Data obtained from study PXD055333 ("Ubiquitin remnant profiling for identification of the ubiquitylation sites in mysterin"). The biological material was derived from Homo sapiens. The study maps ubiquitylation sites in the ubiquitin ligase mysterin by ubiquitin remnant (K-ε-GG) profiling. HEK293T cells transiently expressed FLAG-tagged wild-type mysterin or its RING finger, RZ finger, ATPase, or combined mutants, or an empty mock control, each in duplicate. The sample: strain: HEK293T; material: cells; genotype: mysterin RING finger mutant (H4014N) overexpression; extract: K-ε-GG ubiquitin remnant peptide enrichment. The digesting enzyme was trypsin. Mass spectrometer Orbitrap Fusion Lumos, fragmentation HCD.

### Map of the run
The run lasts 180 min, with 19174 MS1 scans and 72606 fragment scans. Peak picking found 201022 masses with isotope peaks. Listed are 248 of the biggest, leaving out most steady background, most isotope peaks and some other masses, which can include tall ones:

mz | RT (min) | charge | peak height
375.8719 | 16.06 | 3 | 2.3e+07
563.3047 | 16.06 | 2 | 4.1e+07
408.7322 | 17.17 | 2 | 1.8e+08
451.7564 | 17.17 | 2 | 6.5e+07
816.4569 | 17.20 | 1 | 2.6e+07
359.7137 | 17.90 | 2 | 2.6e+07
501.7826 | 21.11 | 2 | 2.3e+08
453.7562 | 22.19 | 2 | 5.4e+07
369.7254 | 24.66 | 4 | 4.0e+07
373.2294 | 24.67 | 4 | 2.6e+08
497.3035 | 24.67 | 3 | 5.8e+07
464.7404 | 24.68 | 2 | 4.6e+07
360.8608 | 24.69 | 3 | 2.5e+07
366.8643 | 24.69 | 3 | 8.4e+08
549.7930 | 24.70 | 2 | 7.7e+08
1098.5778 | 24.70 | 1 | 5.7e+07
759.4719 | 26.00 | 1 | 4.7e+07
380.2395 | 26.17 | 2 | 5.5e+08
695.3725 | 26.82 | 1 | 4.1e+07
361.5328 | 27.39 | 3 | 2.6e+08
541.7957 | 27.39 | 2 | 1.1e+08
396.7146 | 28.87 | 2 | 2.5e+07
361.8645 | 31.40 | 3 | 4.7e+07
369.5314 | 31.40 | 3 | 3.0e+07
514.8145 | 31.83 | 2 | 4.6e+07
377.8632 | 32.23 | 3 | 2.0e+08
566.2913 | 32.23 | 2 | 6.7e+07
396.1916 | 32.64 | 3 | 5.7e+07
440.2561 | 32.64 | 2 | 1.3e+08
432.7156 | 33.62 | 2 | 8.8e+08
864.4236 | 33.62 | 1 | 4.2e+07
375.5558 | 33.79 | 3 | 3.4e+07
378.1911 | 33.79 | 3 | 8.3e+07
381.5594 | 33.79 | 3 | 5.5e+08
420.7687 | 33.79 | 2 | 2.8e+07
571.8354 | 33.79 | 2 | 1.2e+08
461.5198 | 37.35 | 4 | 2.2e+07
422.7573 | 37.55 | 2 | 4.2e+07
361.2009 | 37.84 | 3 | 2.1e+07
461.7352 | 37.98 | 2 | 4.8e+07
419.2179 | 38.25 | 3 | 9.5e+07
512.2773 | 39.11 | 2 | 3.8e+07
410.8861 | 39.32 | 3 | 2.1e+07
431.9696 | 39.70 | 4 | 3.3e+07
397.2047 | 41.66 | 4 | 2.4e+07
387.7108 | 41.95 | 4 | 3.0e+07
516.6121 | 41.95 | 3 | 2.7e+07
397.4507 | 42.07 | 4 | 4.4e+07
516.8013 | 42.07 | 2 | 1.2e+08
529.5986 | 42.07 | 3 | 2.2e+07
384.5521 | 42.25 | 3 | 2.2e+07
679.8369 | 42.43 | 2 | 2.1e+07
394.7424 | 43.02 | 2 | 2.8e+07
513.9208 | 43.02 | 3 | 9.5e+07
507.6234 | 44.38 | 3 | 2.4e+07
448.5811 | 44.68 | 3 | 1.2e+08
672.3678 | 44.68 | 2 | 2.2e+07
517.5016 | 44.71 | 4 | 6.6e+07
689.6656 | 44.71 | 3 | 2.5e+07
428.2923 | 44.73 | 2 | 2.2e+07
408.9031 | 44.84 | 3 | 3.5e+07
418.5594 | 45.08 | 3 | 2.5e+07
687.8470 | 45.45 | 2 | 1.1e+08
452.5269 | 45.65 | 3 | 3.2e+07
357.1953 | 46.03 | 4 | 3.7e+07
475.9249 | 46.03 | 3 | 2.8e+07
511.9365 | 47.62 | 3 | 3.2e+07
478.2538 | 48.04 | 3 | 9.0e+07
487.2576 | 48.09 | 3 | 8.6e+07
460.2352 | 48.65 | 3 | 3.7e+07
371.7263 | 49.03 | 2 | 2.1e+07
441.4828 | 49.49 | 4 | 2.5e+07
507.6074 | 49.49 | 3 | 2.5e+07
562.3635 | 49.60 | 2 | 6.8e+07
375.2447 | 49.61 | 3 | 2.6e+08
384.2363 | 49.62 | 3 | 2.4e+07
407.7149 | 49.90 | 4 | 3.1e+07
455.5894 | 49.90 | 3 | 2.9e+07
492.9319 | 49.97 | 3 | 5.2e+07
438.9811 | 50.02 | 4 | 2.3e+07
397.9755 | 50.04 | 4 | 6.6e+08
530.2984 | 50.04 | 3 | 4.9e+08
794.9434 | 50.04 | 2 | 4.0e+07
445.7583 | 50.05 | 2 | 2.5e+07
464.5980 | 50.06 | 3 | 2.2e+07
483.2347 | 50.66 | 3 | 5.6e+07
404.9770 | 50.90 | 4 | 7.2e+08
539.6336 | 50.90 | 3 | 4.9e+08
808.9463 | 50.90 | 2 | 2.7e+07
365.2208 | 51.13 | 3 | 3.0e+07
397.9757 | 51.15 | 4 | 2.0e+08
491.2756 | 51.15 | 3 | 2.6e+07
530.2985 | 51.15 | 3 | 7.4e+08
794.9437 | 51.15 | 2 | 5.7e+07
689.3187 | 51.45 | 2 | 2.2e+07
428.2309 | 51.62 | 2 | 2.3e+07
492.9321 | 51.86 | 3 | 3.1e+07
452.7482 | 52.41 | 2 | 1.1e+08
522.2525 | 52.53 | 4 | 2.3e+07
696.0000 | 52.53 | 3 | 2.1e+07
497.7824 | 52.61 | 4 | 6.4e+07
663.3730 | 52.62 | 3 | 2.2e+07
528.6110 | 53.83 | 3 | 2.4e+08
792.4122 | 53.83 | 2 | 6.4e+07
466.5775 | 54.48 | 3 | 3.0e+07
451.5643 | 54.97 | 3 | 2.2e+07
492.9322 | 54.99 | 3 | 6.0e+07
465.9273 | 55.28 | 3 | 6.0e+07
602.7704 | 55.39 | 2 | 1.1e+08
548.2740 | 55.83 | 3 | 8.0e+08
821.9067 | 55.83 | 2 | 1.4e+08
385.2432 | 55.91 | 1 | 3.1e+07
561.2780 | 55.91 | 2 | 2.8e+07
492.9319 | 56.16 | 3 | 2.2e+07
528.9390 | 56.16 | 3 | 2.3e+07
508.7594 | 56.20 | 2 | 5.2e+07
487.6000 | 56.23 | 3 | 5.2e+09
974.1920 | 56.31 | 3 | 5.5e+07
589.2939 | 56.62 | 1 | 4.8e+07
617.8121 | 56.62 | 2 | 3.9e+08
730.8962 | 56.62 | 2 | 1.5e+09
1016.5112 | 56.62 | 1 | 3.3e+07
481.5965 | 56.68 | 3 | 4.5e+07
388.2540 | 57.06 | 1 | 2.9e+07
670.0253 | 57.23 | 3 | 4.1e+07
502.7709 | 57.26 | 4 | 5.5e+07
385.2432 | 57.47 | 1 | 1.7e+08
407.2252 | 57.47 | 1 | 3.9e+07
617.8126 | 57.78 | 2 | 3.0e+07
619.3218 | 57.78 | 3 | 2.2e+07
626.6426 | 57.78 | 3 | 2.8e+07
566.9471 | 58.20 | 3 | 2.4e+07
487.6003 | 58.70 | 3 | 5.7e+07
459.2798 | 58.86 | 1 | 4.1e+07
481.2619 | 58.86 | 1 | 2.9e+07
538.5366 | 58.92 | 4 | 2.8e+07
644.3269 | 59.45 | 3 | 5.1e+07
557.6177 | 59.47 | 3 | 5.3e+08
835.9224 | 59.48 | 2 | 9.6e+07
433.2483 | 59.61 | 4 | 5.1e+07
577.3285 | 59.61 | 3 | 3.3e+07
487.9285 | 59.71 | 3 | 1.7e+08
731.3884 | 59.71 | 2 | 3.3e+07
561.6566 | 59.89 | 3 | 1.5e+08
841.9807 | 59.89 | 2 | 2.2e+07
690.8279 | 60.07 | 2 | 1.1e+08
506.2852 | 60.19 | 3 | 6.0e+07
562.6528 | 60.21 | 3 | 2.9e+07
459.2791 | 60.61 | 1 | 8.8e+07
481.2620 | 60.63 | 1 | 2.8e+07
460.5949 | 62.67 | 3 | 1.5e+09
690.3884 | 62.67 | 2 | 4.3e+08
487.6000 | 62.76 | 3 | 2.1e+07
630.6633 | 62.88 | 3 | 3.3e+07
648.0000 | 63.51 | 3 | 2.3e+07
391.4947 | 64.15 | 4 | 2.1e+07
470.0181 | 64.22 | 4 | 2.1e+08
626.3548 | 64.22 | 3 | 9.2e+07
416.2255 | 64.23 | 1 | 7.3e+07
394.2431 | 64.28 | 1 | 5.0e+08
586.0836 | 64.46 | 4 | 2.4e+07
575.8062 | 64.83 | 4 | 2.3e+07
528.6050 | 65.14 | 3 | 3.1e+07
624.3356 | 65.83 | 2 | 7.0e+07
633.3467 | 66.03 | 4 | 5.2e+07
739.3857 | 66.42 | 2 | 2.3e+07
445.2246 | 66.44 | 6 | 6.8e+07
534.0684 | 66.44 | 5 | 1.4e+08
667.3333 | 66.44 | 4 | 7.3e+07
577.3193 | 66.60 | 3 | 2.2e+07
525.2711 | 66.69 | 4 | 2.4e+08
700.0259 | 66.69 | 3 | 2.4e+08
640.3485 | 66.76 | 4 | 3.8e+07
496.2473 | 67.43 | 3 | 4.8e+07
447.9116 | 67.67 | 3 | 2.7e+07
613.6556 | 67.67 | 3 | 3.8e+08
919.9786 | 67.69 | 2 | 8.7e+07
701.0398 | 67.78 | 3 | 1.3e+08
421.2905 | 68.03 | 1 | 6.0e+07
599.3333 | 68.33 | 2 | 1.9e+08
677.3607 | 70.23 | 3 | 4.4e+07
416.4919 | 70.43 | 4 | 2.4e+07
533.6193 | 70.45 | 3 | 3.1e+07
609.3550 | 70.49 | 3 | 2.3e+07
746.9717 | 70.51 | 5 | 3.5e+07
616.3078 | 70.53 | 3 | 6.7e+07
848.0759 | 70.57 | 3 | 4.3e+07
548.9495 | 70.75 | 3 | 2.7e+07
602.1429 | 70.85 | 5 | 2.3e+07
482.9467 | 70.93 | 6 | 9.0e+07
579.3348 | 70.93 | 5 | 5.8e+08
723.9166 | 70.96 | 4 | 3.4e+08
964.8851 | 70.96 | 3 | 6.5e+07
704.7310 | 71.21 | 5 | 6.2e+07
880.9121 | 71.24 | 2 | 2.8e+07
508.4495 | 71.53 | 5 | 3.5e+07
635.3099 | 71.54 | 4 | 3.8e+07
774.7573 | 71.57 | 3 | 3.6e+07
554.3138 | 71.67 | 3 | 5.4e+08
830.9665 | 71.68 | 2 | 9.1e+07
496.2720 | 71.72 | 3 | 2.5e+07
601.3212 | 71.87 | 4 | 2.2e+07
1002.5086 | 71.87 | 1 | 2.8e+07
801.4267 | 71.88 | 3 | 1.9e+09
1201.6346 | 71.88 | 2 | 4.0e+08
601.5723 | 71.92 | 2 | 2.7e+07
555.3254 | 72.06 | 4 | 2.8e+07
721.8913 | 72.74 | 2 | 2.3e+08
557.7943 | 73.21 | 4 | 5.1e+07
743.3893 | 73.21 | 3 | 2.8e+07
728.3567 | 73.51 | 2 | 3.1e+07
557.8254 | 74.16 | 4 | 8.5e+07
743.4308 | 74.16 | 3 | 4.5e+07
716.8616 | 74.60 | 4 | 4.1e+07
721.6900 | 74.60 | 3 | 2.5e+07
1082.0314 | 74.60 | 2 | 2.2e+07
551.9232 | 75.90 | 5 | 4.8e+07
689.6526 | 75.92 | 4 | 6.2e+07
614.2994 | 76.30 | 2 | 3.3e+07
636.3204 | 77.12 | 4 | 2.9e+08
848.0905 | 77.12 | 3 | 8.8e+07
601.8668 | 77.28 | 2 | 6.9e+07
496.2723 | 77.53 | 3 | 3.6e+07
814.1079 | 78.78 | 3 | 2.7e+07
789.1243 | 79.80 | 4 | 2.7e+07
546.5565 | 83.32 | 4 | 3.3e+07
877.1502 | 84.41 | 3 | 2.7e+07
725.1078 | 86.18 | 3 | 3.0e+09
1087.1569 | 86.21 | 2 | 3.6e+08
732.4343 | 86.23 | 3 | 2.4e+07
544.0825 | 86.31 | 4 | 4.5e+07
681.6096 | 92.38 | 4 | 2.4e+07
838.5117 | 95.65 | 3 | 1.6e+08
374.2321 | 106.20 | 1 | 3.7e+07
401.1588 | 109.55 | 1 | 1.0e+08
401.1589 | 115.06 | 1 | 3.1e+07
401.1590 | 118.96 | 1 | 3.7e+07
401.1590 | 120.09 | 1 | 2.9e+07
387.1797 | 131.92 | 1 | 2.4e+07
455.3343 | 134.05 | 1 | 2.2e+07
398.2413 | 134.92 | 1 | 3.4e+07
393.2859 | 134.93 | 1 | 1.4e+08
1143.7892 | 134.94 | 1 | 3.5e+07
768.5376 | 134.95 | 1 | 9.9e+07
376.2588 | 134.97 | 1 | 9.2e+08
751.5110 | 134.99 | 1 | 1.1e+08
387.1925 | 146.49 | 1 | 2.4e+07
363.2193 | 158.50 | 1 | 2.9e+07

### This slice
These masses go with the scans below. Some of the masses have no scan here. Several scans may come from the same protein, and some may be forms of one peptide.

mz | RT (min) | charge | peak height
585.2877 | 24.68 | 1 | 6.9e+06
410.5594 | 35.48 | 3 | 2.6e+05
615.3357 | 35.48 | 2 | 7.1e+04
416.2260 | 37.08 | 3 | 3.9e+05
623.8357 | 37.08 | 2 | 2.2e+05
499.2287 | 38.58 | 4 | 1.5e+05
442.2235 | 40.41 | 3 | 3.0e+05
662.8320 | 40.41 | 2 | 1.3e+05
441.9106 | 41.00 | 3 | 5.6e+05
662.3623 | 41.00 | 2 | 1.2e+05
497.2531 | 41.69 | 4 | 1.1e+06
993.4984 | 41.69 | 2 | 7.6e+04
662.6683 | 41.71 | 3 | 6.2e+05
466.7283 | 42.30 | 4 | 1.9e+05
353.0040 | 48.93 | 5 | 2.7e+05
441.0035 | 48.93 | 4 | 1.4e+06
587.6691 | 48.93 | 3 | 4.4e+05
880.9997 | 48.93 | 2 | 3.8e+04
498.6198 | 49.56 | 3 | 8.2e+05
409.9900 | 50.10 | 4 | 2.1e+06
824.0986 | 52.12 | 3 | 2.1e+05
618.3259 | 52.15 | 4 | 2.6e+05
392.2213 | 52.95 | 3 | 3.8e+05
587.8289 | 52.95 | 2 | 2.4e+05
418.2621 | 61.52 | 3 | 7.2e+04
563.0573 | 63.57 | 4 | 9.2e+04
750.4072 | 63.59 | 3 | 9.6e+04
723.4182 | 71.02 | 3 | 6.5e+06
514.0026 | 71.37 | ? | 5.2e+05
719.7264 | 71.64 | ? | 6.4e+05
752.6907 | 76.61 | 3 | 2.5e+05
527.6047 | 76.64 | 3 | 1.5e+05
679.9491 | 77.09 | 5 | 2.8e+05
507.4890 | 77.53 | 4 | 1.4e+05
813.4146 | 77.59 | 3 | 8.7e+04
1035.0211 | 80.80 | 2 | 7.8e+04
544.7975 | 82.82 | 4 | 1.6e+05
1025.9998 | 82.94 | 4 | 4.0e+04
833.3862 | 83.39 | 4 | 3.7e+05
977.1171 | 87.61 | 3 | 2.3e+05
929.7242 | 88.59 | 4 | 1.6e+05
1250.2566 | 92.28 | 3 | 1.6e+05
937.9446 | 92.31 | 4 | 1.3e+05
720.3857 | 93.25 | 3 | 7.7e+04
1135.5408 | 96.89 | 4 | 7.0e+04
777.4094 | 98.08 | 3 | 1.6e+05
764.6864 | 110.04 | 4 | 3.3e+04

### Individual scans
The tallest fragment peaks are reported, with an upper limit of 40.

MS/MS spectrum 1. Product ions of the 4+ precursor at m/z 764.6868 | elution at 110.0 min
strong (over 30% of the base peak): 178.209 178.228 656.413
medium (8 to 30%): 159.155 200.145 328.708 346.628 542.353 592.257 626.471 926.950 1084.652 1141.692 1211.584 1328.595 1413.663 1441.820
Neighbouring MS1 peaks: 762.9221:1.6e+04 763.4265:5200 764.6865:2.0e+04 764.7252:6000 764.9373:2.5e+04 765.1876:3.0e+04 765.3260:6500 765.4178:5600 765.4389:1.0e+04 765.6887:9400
Possible identities: {"ITELLKPGDVLFDVFAGVGPFAIPVAK(gg)K": 0.45, "ITELLKPGDVLFDVFAGVGPFAIPVAKK(gg)": 0.10}
The site of the modification is ambiguous.
Peak assignments (first sequence):
mz,ion
656.41,y5
1141.69,y10
328.71,y5++
1084.65,y9
1441.82,b13

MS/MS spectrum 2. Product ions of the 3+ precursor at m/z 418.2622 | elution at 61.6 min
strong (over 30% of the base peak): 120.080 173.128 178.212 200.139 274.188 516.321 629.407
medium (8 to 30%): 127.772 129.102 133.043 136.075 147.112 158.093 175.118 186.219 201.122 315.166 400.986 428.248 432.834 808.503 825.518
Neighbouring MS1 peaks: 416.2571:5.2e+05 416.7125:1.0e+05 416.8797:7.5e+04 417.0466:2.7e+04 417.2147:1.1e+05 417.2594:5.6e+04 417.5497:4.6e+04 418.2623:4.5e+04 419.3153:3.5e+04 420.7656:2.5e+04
Possible identities: {"TVNIPVLK(gg)VR": 0.99}
Peak assignments:
mz,ion
629.41,y4
173.13,a2
516.32,y3
274.19,y2
825.52,y6
201.12,b2
315.17,b3
808.50,y6-NH3
175.12,y1
428.25,b4
158.09,y1-NH3

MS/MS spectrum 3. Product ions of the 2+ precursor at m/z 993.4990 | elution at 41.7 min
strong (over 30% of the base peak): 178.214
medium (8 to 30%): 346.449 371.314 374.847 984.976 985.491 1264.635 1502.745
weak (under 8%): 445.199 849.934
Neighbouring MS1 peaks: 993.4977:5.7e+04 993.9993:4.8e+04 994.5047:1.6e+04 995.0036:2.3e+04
Possible identities: {"NQQITHANNTVSNFK(gg)R": 0.60}
Peak assignments:
mz,ion
1502.75,y12
984.98,prec-NH3++
1264.64,y10

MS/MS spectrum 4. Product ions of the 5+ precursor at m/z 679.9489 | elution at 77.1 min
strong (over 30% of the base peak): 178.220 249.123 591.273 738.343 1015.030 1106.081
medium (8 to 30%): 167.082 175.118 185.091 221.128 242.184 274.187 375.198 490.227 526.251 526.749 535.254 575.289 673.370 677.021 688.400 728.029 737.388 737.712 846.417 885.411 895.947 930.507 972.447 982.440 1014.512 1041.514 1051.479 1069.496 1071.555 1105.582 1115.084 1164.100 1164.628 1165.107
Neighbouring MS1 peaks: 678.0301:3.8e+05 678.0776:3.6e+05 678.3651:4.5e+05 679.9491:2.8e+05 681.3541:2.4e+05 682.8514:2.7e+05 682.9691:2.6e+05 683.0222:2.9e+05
Possible identities: {"LKETAENSLK(gg)KPVTDC(cam)VISVPSFFTDAER": 0.45, "LKETAENSLKK(gg)PVTDC(cam)VISVPSFFTDAER": 0.35, "LK(gg)ETAENSLKKPVTDC(cam)VISVPSFFTDAER": 0.15}
The site of the modification is ambiguous.
Peak assignments (first sequence):
mz,ion
591.27,y5
738.34,y6
1106.08,b19-NH3++
249.12,int(FT)
221.13,int(FT-CO)
535.25,y9++
490.23,y4
1014.51,b17++
1069.50,y9
972.45,y8
1105.58,b19-H2O++
885.41,y7
375.20,y3
1164.10,b20++
1051.48,y9-H2O
526.25,y9-H2O++
185.09,int(PS)
175.12,y1
242.18,b2
167.08,int(PS-H2O)

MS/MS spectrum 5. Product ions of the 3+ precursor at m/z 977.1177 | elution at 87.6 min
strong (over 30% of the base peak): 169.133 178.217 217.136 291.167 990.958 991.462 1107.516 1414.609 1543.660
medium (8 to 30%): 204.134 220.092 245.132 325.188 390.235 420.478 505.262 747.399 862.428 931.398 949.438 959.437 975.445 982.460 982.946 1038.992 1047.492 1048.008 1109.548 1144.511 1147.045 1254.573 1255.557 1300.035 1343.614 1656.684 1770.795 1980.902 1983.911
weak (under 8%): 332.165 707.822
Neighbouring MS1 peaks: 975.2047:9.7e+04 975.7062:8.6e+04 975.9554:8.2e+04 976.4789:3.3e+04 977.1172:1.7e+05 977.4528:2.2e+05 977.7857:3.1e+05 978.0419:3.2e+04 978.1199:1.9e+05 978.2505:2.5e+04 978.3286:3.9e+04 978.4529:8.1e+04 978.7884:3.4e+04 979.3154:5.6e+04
Possible identities: {"LMSSNSTDLPLNIEC(cam)FMNDK(gg)DVSGK": 0.99}
Peak assignments:
mz,ion
991.46,y16++ isotope
990.96,y16++
217.14,a2
1543.66,y12
1414.61,y11
291.17,y3
1107.52,y9
325.19,int(PLN)
1254.57,y10
245.13,b2
204.13,y2
949.44,b9
1980.90,y16
1770.80,y14
505.26,y5
1047.49,y17++
390.24,y4
747.40,y6
862.43,y7
1038.99,y17-NH3++
982.46,y16-NH3++
1147.05,y19-NH3++
959.44,y8-NH3
332.17,b3
707.82,y11++

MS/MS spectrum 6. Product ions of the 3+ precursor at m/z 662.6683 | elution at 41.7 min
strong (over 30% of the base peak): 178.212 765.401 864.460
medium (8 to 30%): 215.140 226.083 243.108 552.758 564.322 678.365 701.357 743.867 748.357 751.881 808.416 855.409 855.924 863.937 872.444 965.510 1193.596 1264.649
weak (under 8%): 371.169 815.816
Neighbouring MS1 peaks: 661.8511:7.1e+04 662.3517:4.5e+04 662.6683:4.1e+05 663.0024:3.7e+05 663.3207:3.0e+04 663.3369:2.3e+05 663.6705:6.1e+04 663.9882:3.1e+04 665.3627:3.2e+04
Possible identities: {"NQQITHANNTVSNFK(gg)R": 0.99}
Peak assignments:
mz,ion
765.40,y5
864.46,y6
808.42,y13++
863.94,y14-NH3++
678.37,y4
872.44,y14++
243.11,b2
751.88,y12++
1264.65,y10
1193.60,y9
226.08,b2-NH3
701.36,y11++
564.32,y3
552.76,b10-H2O++
215.14,int(IT)
965.51,y7
371.17,b3

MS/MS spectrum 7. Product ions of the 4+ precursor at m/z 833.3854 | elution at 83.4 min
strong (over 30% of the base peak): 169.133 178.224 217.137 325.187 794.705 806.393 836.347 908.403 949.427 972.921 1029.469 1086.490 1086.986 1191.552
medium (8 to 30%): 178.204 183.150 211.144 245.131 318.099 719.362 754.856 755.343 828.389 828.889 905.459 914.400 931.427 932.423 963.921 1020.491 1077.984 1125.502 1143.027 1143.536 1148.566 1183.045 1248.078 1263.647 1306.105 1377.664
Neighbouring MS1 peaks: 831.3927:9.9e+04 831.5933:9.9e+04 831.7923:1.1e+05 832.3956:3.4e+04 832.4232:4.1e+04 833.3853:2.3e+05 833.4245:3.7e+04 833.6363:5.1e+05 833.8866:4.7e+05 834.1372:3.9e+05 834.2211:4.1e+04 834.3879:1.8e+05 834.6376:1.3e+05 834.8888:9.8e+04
Compared with scan 5, the neutral mass is about 401.18 Da heavier. The peaks in common include scan 5's b2 and b9. Shifted by that mass, divided by the ion's charge: scan 5's y11++ to 908.40 (y14++ here), y16++ to 1191.55 (y19++ here), y17++ to 1248.08 (y20++ here).
Possible identities: {"LMSSNSTDLPLNIEC(cam)FMNDKDVSGK(gg)MNR": 0.99}
Peak assignments:
mz,ion
1086.99,y17++ isotope
1191.55,y19++
972.92,y15++
908.40,y14++
1086.49,y17++
1029.47,y16++
794.71,y19+++
949.43,b9
836.35,b8
806.39,y6
217.14,a2
325.19,int(PLN)
828.89,prec-H2O++++
1143.54,y18++ isotope
963.92,y15-H2O++
1020.49,y8
905.46,y7
828.39,y13++
932.42,b9-H2O isotope
931.43,b9-H2O
1077.98,y17-NH3++
1143.03,y18++
719.36,y5
1183.05,y19-NH3++
754.86,y12++
183.15,int(LP-CO)
245.13,b2
1377.66,y11
1248.08,y20++
211.14,int(LP)

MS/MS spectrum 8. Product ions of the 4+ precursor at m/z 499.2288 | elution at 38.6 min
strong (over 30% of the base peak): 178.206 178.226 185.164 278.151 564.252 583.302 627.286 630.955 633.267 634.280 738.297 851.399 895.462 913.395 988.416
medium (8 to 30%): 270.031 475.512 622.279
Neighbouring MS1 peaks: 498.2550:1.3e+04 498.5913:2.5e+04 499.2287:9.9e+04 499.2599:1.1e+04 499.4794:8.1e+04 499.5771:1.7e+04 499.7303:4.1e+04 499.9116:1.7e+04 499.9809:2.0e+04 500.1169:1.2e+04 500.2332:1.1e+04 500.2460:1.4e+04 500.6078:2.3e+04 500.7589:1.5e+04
Possible identities: {"NK(gg)DEKYNHIDESEMK": 0.55, "NKDEK(gg)YNHIDESEMK": 0.35}
The site of the modification is ambiguous.
Peak assignments (first sequence):
mz,ion
627.29,y14+++
278.15,y2
738.30,y6
633.27,y10++

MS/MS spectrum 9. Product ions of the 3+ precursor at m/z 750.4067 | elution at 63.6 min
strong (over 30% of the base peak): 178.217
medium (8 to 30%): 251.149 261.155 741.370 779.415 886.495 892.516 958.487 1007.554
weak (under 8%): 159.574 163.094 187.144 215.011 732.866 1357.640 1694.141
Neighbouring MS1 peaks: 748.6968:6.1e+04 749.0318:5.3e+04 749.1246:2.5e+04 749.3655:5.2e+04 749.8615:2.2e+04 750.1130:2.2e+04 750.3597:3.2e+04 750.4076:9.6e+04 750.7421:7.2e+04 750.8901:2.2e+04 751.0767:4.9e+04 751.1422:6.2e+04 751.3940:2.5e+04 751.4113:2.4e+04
Possible identities: {"HLIGQVMIDK(gg)NPGITSAVNK": 0.90}
Peak assignments:
mz,ion
886.50,y9
779.42,b7
251.15,b2
1007.55,b9
261.16,y2
892.52,b8

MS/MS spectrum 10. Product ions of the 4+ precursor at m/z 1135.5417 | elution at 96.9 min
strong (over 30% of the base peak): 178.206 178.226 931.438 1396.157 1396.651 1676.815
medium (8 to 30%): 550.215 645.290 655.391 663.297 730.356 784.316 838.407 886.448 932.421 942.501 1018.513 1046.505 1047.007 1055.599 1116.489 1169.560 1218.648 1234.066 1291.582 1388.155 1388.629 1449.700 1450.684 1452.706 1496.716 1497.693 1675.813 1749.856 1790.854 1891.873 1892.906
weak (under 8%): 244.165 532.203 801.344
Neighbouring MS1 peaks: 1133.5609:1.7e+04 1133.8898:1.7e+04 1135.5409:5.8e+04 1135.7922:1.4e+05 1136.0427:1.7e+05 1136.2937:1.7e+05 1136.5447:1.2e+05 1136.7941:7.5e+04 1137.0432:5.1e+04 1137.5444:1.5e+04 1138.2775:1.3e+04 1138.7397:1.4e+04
Possible identities: {"GDFETIK(gg)IC(cam)DVGVSLPLDENMTVTDPEAC(cam)YIGTEPWKPK": 0.90}
Peak assignments:
mz,ion
1396.65,y24++ isotope
1396.16,y24++
1676.82,y14 isotope
1675.81,y14
838.41,y14++
1047.01,y18++ isotope
645.29,b6-H2O
942.50,y8
655.39,y5
1790.85,y15
663.30,b6
1449.70,y12
1891.87,y16
1018.51,b8
1452.71,y25++
1046.51,y18++
550.22,b5
1218.65,y10
1055.60,y9
244.17,y2
532.20,b5-H2O

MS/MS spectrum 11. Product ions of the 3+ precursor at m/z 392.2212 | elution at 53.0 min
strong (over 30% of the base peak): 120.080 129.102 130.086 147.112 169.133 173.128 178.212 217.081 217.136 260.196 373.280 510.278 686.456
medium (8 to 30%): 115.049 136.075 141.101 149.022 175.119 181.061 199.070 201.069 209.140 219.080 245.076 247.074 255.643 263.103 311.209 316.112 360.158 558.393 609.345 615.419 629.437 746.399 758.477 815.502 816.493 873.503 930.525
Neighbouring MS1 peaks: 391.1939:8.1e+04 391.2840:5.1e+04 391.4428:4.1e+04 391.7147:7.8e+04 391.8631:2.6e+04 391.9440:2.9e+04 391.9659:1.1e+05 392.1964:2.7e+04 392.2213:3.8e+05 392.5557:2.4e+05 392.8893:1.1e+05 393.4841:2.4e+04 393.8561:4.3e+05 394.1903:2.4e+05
Possible identities: {"LMDEAK(gg)ILK": 0.99}
Peak assignments:
mz,ion
217.14,a2
147.11,y1
129.10,y1-H2O
130.09,y1-NH3
260.20,y2
373.28,y3
686.46,y5
930.53,y7
360.16,b3
316.11,int(DEA)
615.42,y4
815.50,y6

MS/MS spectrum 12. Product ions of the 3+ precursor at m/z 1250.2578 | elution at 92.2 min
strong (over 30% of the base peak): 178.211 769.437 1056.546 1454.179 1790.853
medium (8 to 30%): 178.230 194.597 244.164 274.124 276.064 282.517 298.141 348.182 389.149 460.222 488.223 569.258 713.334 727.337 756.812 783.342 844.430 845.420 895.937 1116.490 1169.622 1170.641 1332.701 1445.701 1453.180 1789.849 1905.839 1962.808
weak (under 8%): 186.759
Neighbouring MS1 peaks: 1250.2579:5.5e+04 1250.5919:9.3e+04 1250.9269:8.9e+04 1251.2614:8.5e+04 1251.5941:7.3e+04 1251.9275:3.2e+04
Possible identities: {"IC(cam)DVGVSLPLDENMTVTDPEAC(cam)YIGTEPWK(gg)PK": 0.90}
Peak assignments:
mz,ion
1056.55,y8
769.44,y5
1790.85,y14 isotope
389.15,b3
1169.62,y9
1332.70,y10
1789.85,y14
844.43,b8
244.16,y2
298.14,int(PEA)
713.33,b7-H2O
1453.18,y24++
460.22,a4
569.26,int(PLDEN)
488.22,b4
274.12,b2

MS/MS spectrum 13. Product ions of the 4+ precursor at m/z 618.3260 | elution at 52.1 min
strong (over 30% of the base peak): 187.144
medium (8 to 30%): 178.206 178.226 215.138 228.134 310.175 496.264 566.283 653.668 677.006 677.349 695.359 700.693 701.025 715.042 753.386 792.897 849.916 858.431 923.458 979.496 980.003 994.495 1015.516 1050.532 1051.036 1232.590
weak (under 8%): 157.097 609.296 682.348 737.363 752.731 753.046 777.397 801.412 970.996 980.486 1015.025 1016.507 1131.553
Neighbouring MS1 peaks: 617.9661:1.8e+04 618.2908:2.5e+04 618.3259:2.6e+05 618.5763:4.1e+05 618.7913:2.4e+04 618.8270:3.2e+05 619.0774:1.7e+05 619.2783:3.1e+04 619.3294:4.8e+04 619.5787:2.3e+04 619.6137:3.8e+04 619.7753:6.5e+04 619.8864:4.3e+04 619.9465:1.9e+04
Possible identities: {"TIGVAAK(gg)NQQITHANNTVSNFK": 0.99}
Peak assignments:
mz,ion
187.14,a2
858.43,y15++
701.03,y18+++ isotope
677.35,y6-H2O
215.14,b2
980.00,b18-NH3++
700.69,y18+++
1051.04,y18++ isotope
994.50,y9
979.50,y16++
1232.59,y11
228.13,int(GVA)
677.01,y17+++
695.36,y6
1050.53,y18++
566.28,y10++
849.92,y15-NH3++
923.46,y8
792.90,y14-NH3++
1015.03,y17++
1131.55,y10
971.00,y16-NH3++
157.10,int(GV)
801.41,y14++
752.73,y20+++
737.36,y13++

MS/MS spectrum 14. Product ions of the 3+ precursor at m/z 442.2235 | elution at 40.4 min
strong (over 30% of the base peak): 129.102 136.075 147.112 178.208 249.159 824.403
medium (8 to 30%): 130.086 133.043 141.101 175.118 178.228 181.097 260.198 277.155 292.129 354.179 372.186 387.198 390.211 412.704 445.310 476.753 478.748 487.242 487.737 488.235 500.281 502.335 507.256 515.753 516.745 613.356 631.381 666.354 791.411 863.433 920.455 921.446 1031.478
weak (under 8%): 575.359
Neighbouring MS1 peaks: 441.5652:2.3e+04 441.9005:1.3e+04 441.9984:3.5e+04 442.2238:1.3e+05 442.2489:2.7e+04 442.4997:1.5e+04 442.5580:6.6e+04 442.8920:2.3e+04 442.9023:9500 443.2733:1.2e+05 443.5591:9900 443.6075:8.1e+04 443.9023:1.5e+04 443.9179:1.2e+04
Possible identities: {"LYQEC(cam)EK(gg)LK": 0.99}
Peak assignments:
mz,ion
136.08,imm Y
249.16,a2
129.10,y1-H2O
147.11,y1
260.20,y2
292.13,int(YQ)
515.75,y7-H2O++
387.20,b3-H2O
502.34,y3
791.41,y5
920.46,y6
130.09,y1-NH3
631.38,y4
133.04,imm C(cam)
1031.48,y7-NH3
372.19,int(EK(gg))
354.18,int(EK(gg)-H2O)
277.16,b2

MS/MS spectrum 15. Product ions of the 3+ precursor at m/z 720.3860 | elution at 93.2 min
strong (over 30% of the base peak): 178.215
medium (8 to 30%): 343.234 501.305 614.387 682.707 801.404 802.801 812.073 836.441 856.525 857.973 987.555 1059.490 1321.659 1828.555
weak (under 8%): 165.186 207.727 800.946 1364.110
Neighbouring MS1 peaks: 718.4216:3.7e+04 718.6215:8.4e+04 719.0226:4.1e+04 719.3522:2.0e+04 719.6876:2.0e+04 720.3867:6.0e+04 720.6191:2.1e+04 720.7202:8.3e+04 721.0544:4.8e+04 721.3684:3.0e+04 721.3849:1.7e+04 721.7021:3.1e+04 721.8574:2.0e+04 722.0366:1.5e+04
Possible identities: {"(pyro)-QAYVDKLEELMK(gg)IGTPVK": 0.90}
Peak assignments:
mz,ion
501.31,y5
614.39,y6
856.53,y7
343.23,y3
1059.49,b9
801.40,b7
857.97,y14++
987.56,y8

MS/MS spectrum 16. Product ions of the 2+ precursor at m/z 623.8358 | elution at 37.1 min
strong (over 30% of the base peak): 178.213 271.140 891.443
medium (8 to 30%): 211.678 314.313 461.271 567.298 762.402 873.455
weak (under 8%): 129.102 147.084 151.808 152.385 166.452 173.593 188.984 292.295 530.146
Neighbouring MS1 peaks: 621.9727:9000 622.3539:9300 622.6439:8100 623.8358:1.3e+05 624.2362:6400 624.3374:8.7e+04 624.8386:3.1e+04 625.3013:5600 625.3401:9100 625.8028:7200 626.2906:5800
Possible identities: {"LK(gg)ETAENSLK": 0.90}
Peak assignments:
mz,ion
891.44,y8
567.30,y9++
762.40,y7
461.27,y4
129.10,y1-H2O

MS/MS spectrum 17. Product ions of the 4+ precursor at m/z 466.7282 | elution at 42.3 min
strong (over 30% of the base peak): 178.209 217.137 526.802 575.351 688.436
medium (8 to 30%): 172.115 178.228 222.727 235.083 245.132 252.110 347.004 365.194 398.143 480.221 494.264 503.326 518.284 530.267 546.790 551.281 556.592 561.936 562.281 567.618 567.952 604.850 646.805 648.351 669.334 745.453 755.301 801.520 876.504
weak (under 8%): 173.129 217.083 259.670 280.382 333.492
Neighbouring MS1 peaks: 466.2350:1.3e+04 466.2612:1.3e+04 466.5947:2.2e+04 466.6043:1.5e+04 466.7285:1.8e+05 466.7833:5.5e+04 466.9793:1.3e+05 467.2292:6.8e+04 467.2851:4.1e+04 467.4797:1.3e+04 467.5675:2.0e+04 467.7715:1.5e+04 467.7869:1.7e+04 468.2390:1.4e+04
Possible identities: {"YNHIDESEMK(gg)KVEK": 0.75, "YNHIDESEMKK(gg)VEK": 0.10}
The site of the modification is ambiguous.
Peak assignments (first sequence):
mz,ion
567.95,y13+++ isotope
745.45,y5
546.79,y8++
494.26,y7-H2O++
567.62,y13+++
876.50,y6
503.33,y4
398.14,b3-NH3
755.30,b6-NH3

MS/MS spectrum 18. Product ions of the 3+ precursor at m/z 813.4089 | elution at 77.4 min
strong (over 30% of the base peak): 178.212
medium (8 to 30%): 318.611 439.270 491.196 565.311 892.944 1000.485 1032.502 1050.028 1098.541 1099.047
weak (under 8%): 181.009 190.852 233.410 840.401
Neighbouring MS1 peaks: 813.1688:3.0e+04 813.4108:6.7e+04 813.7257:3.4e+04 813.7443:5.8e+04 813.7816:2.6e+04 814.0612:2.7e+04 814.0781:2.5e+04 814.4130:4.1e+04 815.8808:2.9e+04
Possible identities: {"K(gg)PVTDC(cam)VISVPSFFTDAERR": 0.60}
Peak assignments:
mz,ion
1099.05,y19++ isotope
1000.49,y17++
1098.54,y19++
1050.03,y18++
439.27,b3

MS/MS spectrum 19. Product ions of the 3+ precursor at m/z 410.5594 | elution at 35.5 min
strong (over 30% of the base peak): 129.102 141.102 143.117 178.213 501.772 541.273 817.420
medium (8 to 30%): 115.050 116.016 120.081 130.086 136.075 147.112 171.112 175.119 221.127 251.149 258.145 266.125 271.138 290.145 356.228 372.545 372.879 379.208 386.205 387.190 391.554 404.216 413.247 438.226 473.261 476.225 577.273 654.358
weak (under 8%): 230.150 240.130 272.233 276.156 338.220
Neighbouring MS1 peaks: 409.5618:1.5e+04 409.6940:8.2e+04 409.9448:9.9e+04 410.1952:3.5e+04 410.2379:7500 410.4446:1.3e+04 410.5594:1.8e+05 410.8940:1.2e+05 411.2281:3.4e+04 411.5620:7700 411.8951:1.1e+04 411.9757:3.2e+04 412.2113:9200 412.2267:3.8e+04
Possible identities: {"GLK(gg)YLHQEK": 0.99}
Peak assignments:
mz,ion
143.12,a2
129.10,y1-H2O
541.27,y4
817.42,y6
654.36,y5
387.19,y3-NH3
136.08,imm Y
404.22,y3
171.11,b2
386.21,y3-H2O
147.11,y1
266.13,int(HQ)
258.15,y2-H2O
130.09,y1-NH3
356.23,int(LK(gg))
251.15,int(LH)
391.55,y8+++
271.14,y4++
379.21,int(LHQ)
413.25,b3
276.16,y2

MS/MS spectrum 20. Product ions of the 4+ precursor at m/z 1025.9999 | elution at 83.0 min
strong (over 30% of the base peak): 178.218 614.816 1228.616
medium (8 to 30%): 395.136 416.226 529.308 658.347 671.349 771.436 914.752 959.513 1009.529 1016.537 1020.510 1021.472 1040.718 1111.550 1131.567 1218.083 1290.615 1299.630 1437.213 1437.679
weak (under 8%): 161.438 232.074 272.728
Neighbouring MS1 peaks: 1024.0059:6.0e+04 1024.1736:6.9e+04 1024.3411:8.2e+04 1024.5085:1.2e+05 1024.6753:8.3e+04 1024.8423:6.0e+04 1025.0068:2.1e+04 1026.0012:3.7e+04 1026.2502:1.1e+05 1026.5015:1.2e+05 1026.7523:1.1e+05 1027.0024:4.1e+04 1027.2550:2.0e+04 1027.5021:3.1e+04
Possible identities: {"AC(cam)YLSINPQKDETLETEK(gg)AQYYLPDGSTIEIGPSR": 0.70, "AC(cam)YLSINPQK(gg)DETLETEKAQYYLPDGSTIEIGPSR": 0.20}
The site of the modification is ambiguous.
Peak assignments (first sequence):
mz,ion
1228.62,y12
614.82,y12++
658.35,y6
416.23,y4
529.31,y5
1016.54,y10
1437.21,b23++
1131.57,y11
771.44,y7
671.35,y13++
959.51,y9
1290.62,b11
395.14,b3
232.07,b2

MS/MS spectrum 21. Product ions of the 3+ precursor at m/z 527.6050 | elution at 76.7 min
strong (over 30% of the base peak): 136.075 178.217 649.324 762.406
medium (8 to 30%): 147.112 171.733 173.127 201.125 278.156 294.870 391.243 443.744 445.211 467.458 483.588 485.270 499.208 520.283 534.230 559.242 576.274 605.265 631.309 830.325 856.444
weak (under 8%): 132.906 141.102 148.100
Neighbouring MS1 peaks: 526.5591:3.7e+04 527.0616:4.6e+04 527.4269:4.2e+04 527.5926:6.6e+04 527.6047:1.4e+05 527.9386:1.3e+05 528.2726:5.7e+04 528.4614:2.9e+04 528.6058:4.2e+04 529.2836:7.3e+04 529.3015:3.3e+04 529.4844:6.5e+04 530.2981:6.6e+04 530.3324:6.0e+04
Possible identities: {"QAYVDK(gg)LEELMK": 0.99}
Peak assignments:
mz,ion
649.32,y5
762.41,y6
136.08,imm Y
147.11,y1
391.24,y3
278.16,y2
520.28,y4
631.31,y5-H2O
445.21,b4-NH3
559.24,b5-H2O
485.27,int(K(gg)LE)

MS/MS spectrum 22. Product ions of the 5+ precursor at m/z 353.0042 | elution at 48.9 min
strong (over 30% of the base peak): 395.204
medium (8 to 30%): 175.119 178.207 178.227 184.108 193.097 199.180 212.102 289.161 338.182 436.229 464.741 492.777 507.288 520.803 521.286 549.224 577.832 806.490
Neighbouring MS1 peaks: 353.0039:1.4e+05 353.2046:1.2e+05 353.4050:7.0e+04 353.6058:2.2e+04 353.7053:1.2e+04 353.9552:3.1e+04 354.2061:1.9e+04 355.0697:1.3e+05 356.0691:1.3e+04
Possible identities: {"ILK(gg)SLHHPNIVGYR": 0.90}
Peak assignments:
mz,ion
395.20,y3
175.12,y1
212.10,int(PN)
199.18,a2
338.18,y2
520.80,b8++
806.49,b6
184.11,int(PN-CO)

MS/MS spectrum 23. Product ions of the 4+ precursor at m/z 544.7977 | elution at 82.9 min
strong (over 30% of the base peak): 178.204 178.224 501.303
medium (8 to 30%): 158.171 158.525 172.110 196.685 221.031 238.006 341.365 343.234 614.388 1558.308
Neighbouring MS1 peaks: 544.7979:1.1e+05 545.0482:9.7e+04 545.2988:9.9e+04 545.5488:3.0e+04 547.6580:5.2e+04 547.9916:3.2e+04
Possible identities: {"QAYVDKLEELMK(gg)IGTPVK": 0.40, "QAYVDK(gg)LEELMKIGTPVK": 0.20}
The site of the modification is ambiguous.
Peak assignments (first sequence):
mz,ion
501.30,y5
614.39,y6
343.23,y3
172.11,a2

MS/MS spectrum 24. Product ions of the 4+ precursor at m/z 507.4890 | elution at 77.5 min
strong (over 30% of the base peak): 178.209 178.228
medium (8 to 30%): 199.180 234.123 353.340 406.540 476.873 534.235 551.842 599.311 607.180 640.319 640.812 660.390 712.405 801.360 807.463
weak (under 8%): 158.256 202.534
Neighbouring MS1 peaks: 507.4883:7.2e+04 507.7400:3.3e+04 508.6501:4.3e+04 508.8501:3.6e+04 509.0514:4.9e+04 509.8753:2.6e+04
Possible identities: {"NFDEK(gg)LVEHFC(cam)AEFK": 0.60}
Peak assignments:
mz,ion
801.36,y6
640.32,y10++
534.24,y8++
234.12,a2

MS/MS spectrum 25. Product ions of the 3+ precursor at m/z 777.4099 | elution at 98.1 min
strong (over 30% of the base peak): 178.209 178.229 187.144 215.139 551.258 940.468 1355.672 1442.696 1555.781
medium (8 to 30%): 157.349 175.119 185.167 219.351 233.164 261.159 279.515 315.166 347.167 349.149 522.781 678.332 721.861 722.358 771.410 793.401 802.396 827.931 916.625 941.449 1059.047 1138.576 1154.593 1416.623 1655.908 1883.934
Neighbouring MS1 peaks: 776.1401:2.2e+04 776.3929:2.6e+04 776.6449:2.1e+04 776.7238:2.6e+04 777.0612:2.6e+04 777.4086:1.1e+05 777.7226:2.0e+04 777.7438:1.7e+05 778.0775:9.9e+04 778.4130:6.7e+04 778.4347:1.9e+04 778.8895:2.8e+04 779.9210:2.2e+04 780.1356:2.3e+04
Possible identities: {"TLFSNIVLSGGSTLFK(gg)GFGDR": 0.99}
Peak assignments:
mz,ion
187.14,a2
1442.70,y13
940.47,y7
215.14,b2
551.26,y5
1555.78,y14
1355.67,y12
827.93,y15++
1154.59,y9
793.40,y6
315.17,int(SNI)
722.36,y13++ isotope
771.41,prec-H2O+++
175.12,y1
349.15,int(FSN)
678.33,y12++
721.86,y13++
261.16,int(LF)
347.17,y3
233.16,int(LF-CO)

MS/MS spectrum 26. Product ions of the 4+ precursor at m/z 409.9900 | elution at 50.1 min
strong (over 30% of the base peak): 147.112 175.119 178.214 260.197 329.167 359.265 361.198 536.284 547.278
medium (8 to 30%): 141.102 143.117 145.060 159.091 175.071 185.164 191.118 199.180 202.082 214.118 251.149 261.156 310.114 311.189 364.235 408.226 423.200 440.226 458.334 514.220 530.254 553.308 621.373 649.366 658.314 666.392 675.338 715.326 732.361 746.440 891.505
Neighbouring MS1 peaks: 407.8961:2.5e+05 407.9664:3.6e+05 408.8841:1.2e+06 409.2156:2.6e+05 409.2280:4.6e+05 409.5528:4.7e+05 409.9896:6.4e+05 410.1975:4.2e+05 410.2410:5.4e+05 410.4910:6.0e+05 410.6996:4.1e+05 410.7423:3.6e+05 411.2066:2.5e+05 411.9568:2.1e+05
Possible identities: {"LLHGDIK(gg)SSNVVIK": 0.99}
Peak assignments:
mz,ion
147.11,y1
260.20,y2
359.27,y3
536.28,b5
649.37,b6
423.20,int(LHGD)
310.11,int(HGD)
364.24,b3
199.18,a2
458.33,y4
891.51,b7
746.44,y7
621.37,a6

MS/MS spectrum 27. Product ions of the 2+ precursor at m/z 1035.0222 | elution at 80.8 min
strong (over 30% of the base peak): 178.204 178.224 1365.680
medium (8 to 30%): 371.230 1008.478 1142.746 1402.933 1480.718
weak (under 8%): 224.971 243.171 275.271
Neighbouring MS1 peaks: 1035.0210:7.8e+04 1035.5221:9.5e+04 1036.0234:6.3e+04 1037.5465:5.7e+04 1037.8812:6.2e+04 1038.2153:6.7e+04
Possible identities: {"VLGTAFDPFLGGK(gg)NFDEK": 0.55}
Peak assignments:
mz,ion
1365.68,y11
1008.48,y8
1480.72,y12
371.23,b4

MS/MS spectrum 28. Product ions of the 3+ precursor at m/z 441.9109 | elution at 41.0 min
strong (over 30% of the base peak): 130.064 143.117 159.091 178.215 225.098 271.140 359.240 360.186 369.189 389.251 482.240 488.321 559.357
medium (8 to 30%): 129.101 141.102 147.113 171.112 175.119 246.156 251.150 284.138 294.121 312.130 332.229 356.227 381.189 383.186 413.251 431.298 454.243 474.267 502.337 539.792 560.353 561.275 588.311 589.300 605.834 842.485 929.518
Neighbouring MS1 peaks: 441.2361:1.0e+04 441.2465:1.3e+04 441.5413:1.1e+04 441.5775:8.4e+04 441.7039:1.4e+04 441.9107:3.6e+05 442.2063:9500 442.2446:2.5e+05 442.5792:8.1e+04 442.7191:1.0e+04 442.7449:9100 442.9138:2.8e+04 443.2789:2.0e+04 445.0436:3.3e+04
Possible identities: {"GLSHSPWAVK(gg)K": 0.99}
Peak assignments:
mz,ion
143.12,a2
389.25,y2
559.36,y4
225.10,int(SH)
159.09,imm W
488.32,y3
482.24,b5
129.10,y1-H2O
312.13,int(SHS)
413.25,int(AVK(gg))
842.49,y6
171.11,b2
589.30,b10++
147.11,y1
561.28,b6-H2O
294.12,int(SHS-H2O)
929.52,y7
454.24,a5
383.19,b7++
284.14,int(PW)

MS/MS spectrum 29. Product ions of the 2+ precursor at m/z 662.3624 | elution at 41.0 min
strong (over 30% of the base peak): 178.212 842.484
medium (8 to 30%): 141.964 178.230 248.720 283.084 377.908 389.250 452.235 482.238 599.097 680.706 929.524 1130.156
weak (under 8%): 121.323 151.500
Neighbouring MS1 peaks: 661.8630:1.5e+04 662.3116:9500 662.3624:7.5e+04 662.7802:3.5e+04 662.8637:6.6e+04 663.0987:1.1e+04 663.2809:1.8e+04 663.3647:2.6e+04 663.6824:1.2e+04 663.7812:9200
The same neutral mass as scan 28, in a different charge state and at about the same time. Shared peaks include scan 28's b5, y2, y6 and y7.
Possible identities: {"GLSHSPWAVK(gg)K": 0.80, "GLSHSPWAVKK(gg)": 0.10}
The site of the modification is ambiguous.
Peak assignments (first sequence):
mz,ion
842.48,y6
389.25,y2
929.52,y7
482.24,b5

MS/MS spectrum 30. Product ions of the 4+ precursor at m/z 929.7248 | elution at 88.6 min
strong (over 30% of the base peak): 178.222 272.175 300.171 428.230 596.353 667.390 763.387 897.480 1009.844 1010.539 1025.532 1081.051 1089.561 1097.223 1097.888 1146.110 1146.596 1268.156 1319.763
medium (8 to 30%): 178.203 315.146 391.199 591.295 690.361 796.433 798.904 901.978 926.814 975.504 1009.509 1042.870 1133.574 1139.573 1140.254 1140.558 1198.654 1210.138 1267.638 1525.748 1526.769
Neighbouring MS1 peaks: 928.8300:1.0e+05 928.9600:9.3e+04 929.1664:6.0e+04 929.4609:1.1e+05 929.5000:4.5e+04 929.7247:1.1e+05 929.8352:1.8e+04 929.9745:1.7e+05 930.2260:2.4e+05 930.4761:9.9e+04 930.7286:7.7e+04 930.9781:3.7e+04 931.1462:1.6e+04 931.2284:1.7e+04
Possible identities: {"IWQYVYSK(gg)DQLQTFSEEHPVLLTEAPLNPR": 0.99}
Peak assignments:
mz,ion
1319.76,y12
300.17,b2
272.18,y2
596.35,y5
1009.84,y25+++ isotope
897.48,y8
428.23,b3
1025.53,y18++
667.39,y6
1089.56,y19++
1081.05,y19-NH3++
1146.11,y20++
1009.51,y25+++
796.43,y7
315.15,int(WQ)
391.20,int(QYV)
1267.64,y22++
1210.14,y21++
1139.57,y28+++
690.36,b5
591.30,b4

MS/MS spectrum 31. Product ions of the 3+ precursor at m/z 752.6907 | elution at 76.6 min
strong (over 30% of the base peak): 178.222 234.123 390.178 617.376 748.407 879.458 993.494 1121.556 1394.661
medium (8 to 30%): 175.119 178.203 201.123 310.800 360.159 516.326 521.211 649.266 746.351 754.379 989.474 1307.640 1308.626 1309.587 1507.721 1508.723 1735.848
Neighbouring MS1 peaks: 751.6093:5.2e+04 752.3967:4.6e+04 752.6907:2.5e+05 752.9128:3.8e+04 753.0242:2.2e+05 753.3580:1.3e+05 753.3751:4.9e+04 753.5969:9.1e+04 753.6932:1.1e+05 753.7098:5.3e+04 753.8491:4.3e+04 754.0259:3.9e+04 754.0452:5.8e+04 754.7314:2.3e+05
Possible identities: {"NFQMEVLSGEQNMMTK(gg)VR": 0.99}
Peak assignments:
mz,ion
234.12,a2
748.41,y5
1394.66,y11
617.38,y4
879.46,y6
993.49,y7
390.18,b3
1121.56,y8
989.47,y16-NH3++
754.38,y12++
1508.72,y12 isotope
521.21,b4
1307.64,y10
175.12,y1
516.33,y3
360.16,int(MEV)
1507.72,y12
1735.85,y14
201.12,int(LS)

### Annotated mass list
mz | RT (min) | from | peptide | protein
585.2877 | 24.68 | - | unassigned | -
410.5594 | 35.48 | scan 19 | GLK(gg)YLHQEK | PBK
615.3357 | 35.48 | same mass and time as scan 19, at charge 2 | GLK(gg)YLHQEK | PBK
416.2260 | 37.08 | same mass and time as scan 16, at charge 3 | LK(gg)ETAENSLK | HSPH1
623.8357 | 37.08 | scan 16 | LK(gg)ETAENSLK | HSPH1
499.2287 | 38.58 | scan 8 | NK(gg)DEKYNHIDESEMK (site uncertain) | HSPH1
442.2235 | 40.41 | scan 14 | LYQEC(cam)EK(gg)LK | HSPH1 (or a close relative)
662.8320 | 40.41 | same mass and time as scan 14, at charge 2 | LYQEC(cam)EK(gg)LK | HSPH1 (or a close relative)
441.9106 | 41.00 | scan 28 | GLSHSPWAVK(gg)K | PBK
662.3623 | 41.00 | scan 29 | GLSHSPWAVK(gg)K (site uncertain) | PBK
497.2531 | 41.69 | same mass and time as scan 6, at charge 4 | NQQITHANNTVSNFK(gg)R | HSPH1
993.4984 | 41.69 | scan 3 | NQQITHANNTVSNFK(gg)R (uncertain) | HSPH1, if the peptide is right
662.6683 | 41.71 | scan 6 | NQQITHANNTVSNFK(gg)R | HSPH1
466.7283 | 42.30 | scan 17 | YNHIDESEMK(gg)KVEK (site uncertain) | HSPH1
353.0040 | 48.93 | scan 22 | ILK(gg)SLHHPNIVGYR | PBK
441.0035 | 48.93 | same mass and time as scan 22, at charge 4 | ILK(gg)SLHHPNIVGYR | PBK
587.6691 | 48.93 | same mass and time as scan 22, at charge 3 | ILK(gg)SLHHPNIVGYR | PBK
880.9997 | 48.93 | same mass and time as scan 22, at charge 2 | ILK(gg)SLHHPNIVGYR | PBK
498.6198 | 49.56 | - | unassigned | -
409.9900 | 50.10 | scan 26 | LLHGDIK(gg)SSNVVIK | PBK
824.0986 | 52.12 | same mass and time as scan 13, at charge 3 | TIGVAAK(gg)NQQITHANNTVSNFK | HSPH1
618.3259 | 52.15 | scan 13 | TIGVAAK(gg)NQQITHANNTVSNFK | HSPH1
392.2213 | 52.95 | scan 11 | LMDEAK(gg)ILK | PBK
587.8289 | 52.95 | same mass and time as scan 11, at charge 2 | LMDEAK(gg)ILK | PBK
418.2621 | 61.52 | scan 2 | TVNIPVLK(gg)VR | TRMT5
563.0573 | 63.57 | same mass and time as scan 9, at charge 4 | HLIGQVMIDK(gg)NPGITSAVNK | TRMT5
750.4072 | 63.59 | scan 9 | HLIGQVMIDK(gg)NPGITSAVNK | TRMT5
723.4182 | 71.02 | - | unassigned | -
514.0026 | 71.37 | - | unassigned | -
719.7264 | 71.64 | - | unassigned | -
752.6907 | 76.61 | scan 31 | NFQMEVLSGEQNMMTK(gg)VR | TRMT5
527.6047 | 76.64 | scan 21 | QAYVDK(gg)LEELMK | HSPH1
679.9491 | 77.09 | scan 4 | LKETAENSLK(gg)KPVTDC(cam)VISVPSFFTDAER (site uncertain) | HSPH1
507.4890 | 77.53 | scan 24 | NFDEK(gg)LVEHFC(cam)AEFK (uncertain) | HSPH1, if the peptide is right
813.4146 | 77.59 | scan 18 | K(gg)PVTDC(cam)VISVPSFFTDAERR (uncertain) | HSPH1, if the peptide is right
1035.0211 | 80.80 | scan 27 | VLGTAFDPFLGGK(gg)NFDEK (uncertain) | HSPH1, if the peptide is right
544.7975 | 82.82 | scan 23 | QAYVDKLEELMK(gg)IGTPVK (only a guess) | HSPH1, if the peptide is right
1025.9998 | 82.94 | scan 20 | AC(cam)YLSINPQKDETLETEK(gg)AQYYLPDGSTIEIGPSR (site uncertain) | ACTR1A
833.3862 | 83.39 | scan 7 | LMSSNSTDLPLNIEC(cam)FMNDKDVSGK(gg)MNR | HSPH1
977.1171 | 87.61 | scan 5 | LMSSNSTDLPLNIEC(cam)FMNDK(gg)DVSGK | HSPH1
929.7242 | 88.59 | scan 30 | IWQYVYSK(gg)DQLQTFSEEHPVLLTEAPLNPR | ACTR1A
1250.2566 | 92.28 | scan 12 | IC(cam)DVGVSLPLDENMTVTDPEAC(cam)YIGTEPWK(gg)PK | PBK
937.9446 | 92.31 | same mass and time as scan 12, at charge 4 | IC(cam)DVGVSLPLDENMTVTDPEAC(cam)YIGTEPWK(gg)PK | PBK
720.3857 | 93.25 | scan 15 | (pyro)-QAYVDKLEELMK(gg)IGTPVK | HSPH1
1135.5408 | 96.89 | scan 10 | GDFETIK(gg)IC(cam)DVGVSLPLDENMTVTDPEAC(cam)YIGTEPWKPK | PBK
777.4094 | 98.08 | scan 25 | TLFSNIVLSGGSTLFK(gg)GFGDR | ACTR1A
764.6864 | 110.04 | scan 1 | ITELLKPGDVLFDVFAGVGPFAIPVAK(gg)K (only a guess) | TRMT5, if the peptide is right

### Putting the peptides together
- Scans 2, 9 and 31: 3 peptides of tRNA (guanine(37)-N(1))-methyltransferase (TRMT5, Q32P41). These scans cover residues 93-102, 220-239 and 249-266 of its 509 residues. Scan 1 may belong here too.
- Scans 4, 5, 6, 7, 8, 13, 14, 15, 16, 17 and 21: 11 peptides of Heat shock protein 105 kDa (HSPH1, Q92598). These scans cover residues 47-69, 125-153, 266-274, 276-303, 686-703 and 735-753 of its 858 residues. 1 of the peptides could also come from a close relative. Scans 3, 18, 23, 24 and 27 may belong here too.
- Scans 10, 11, 12, 19, 22, 26, 28 and 29: 7 peptides of Lymphokine-activated killer T-cell-originated protein kinase (PBK, Q96KB5). These scans cover residues 55-65, 82-101, 153-161 and 163-215 of its 322 residues.
- Scans 20, 25 and 30: 3 peptides of Alpha-centractin (ACTR1A, P61163). These scans cover residues 89-118, 221-255 and 293-313 of its 376 residues.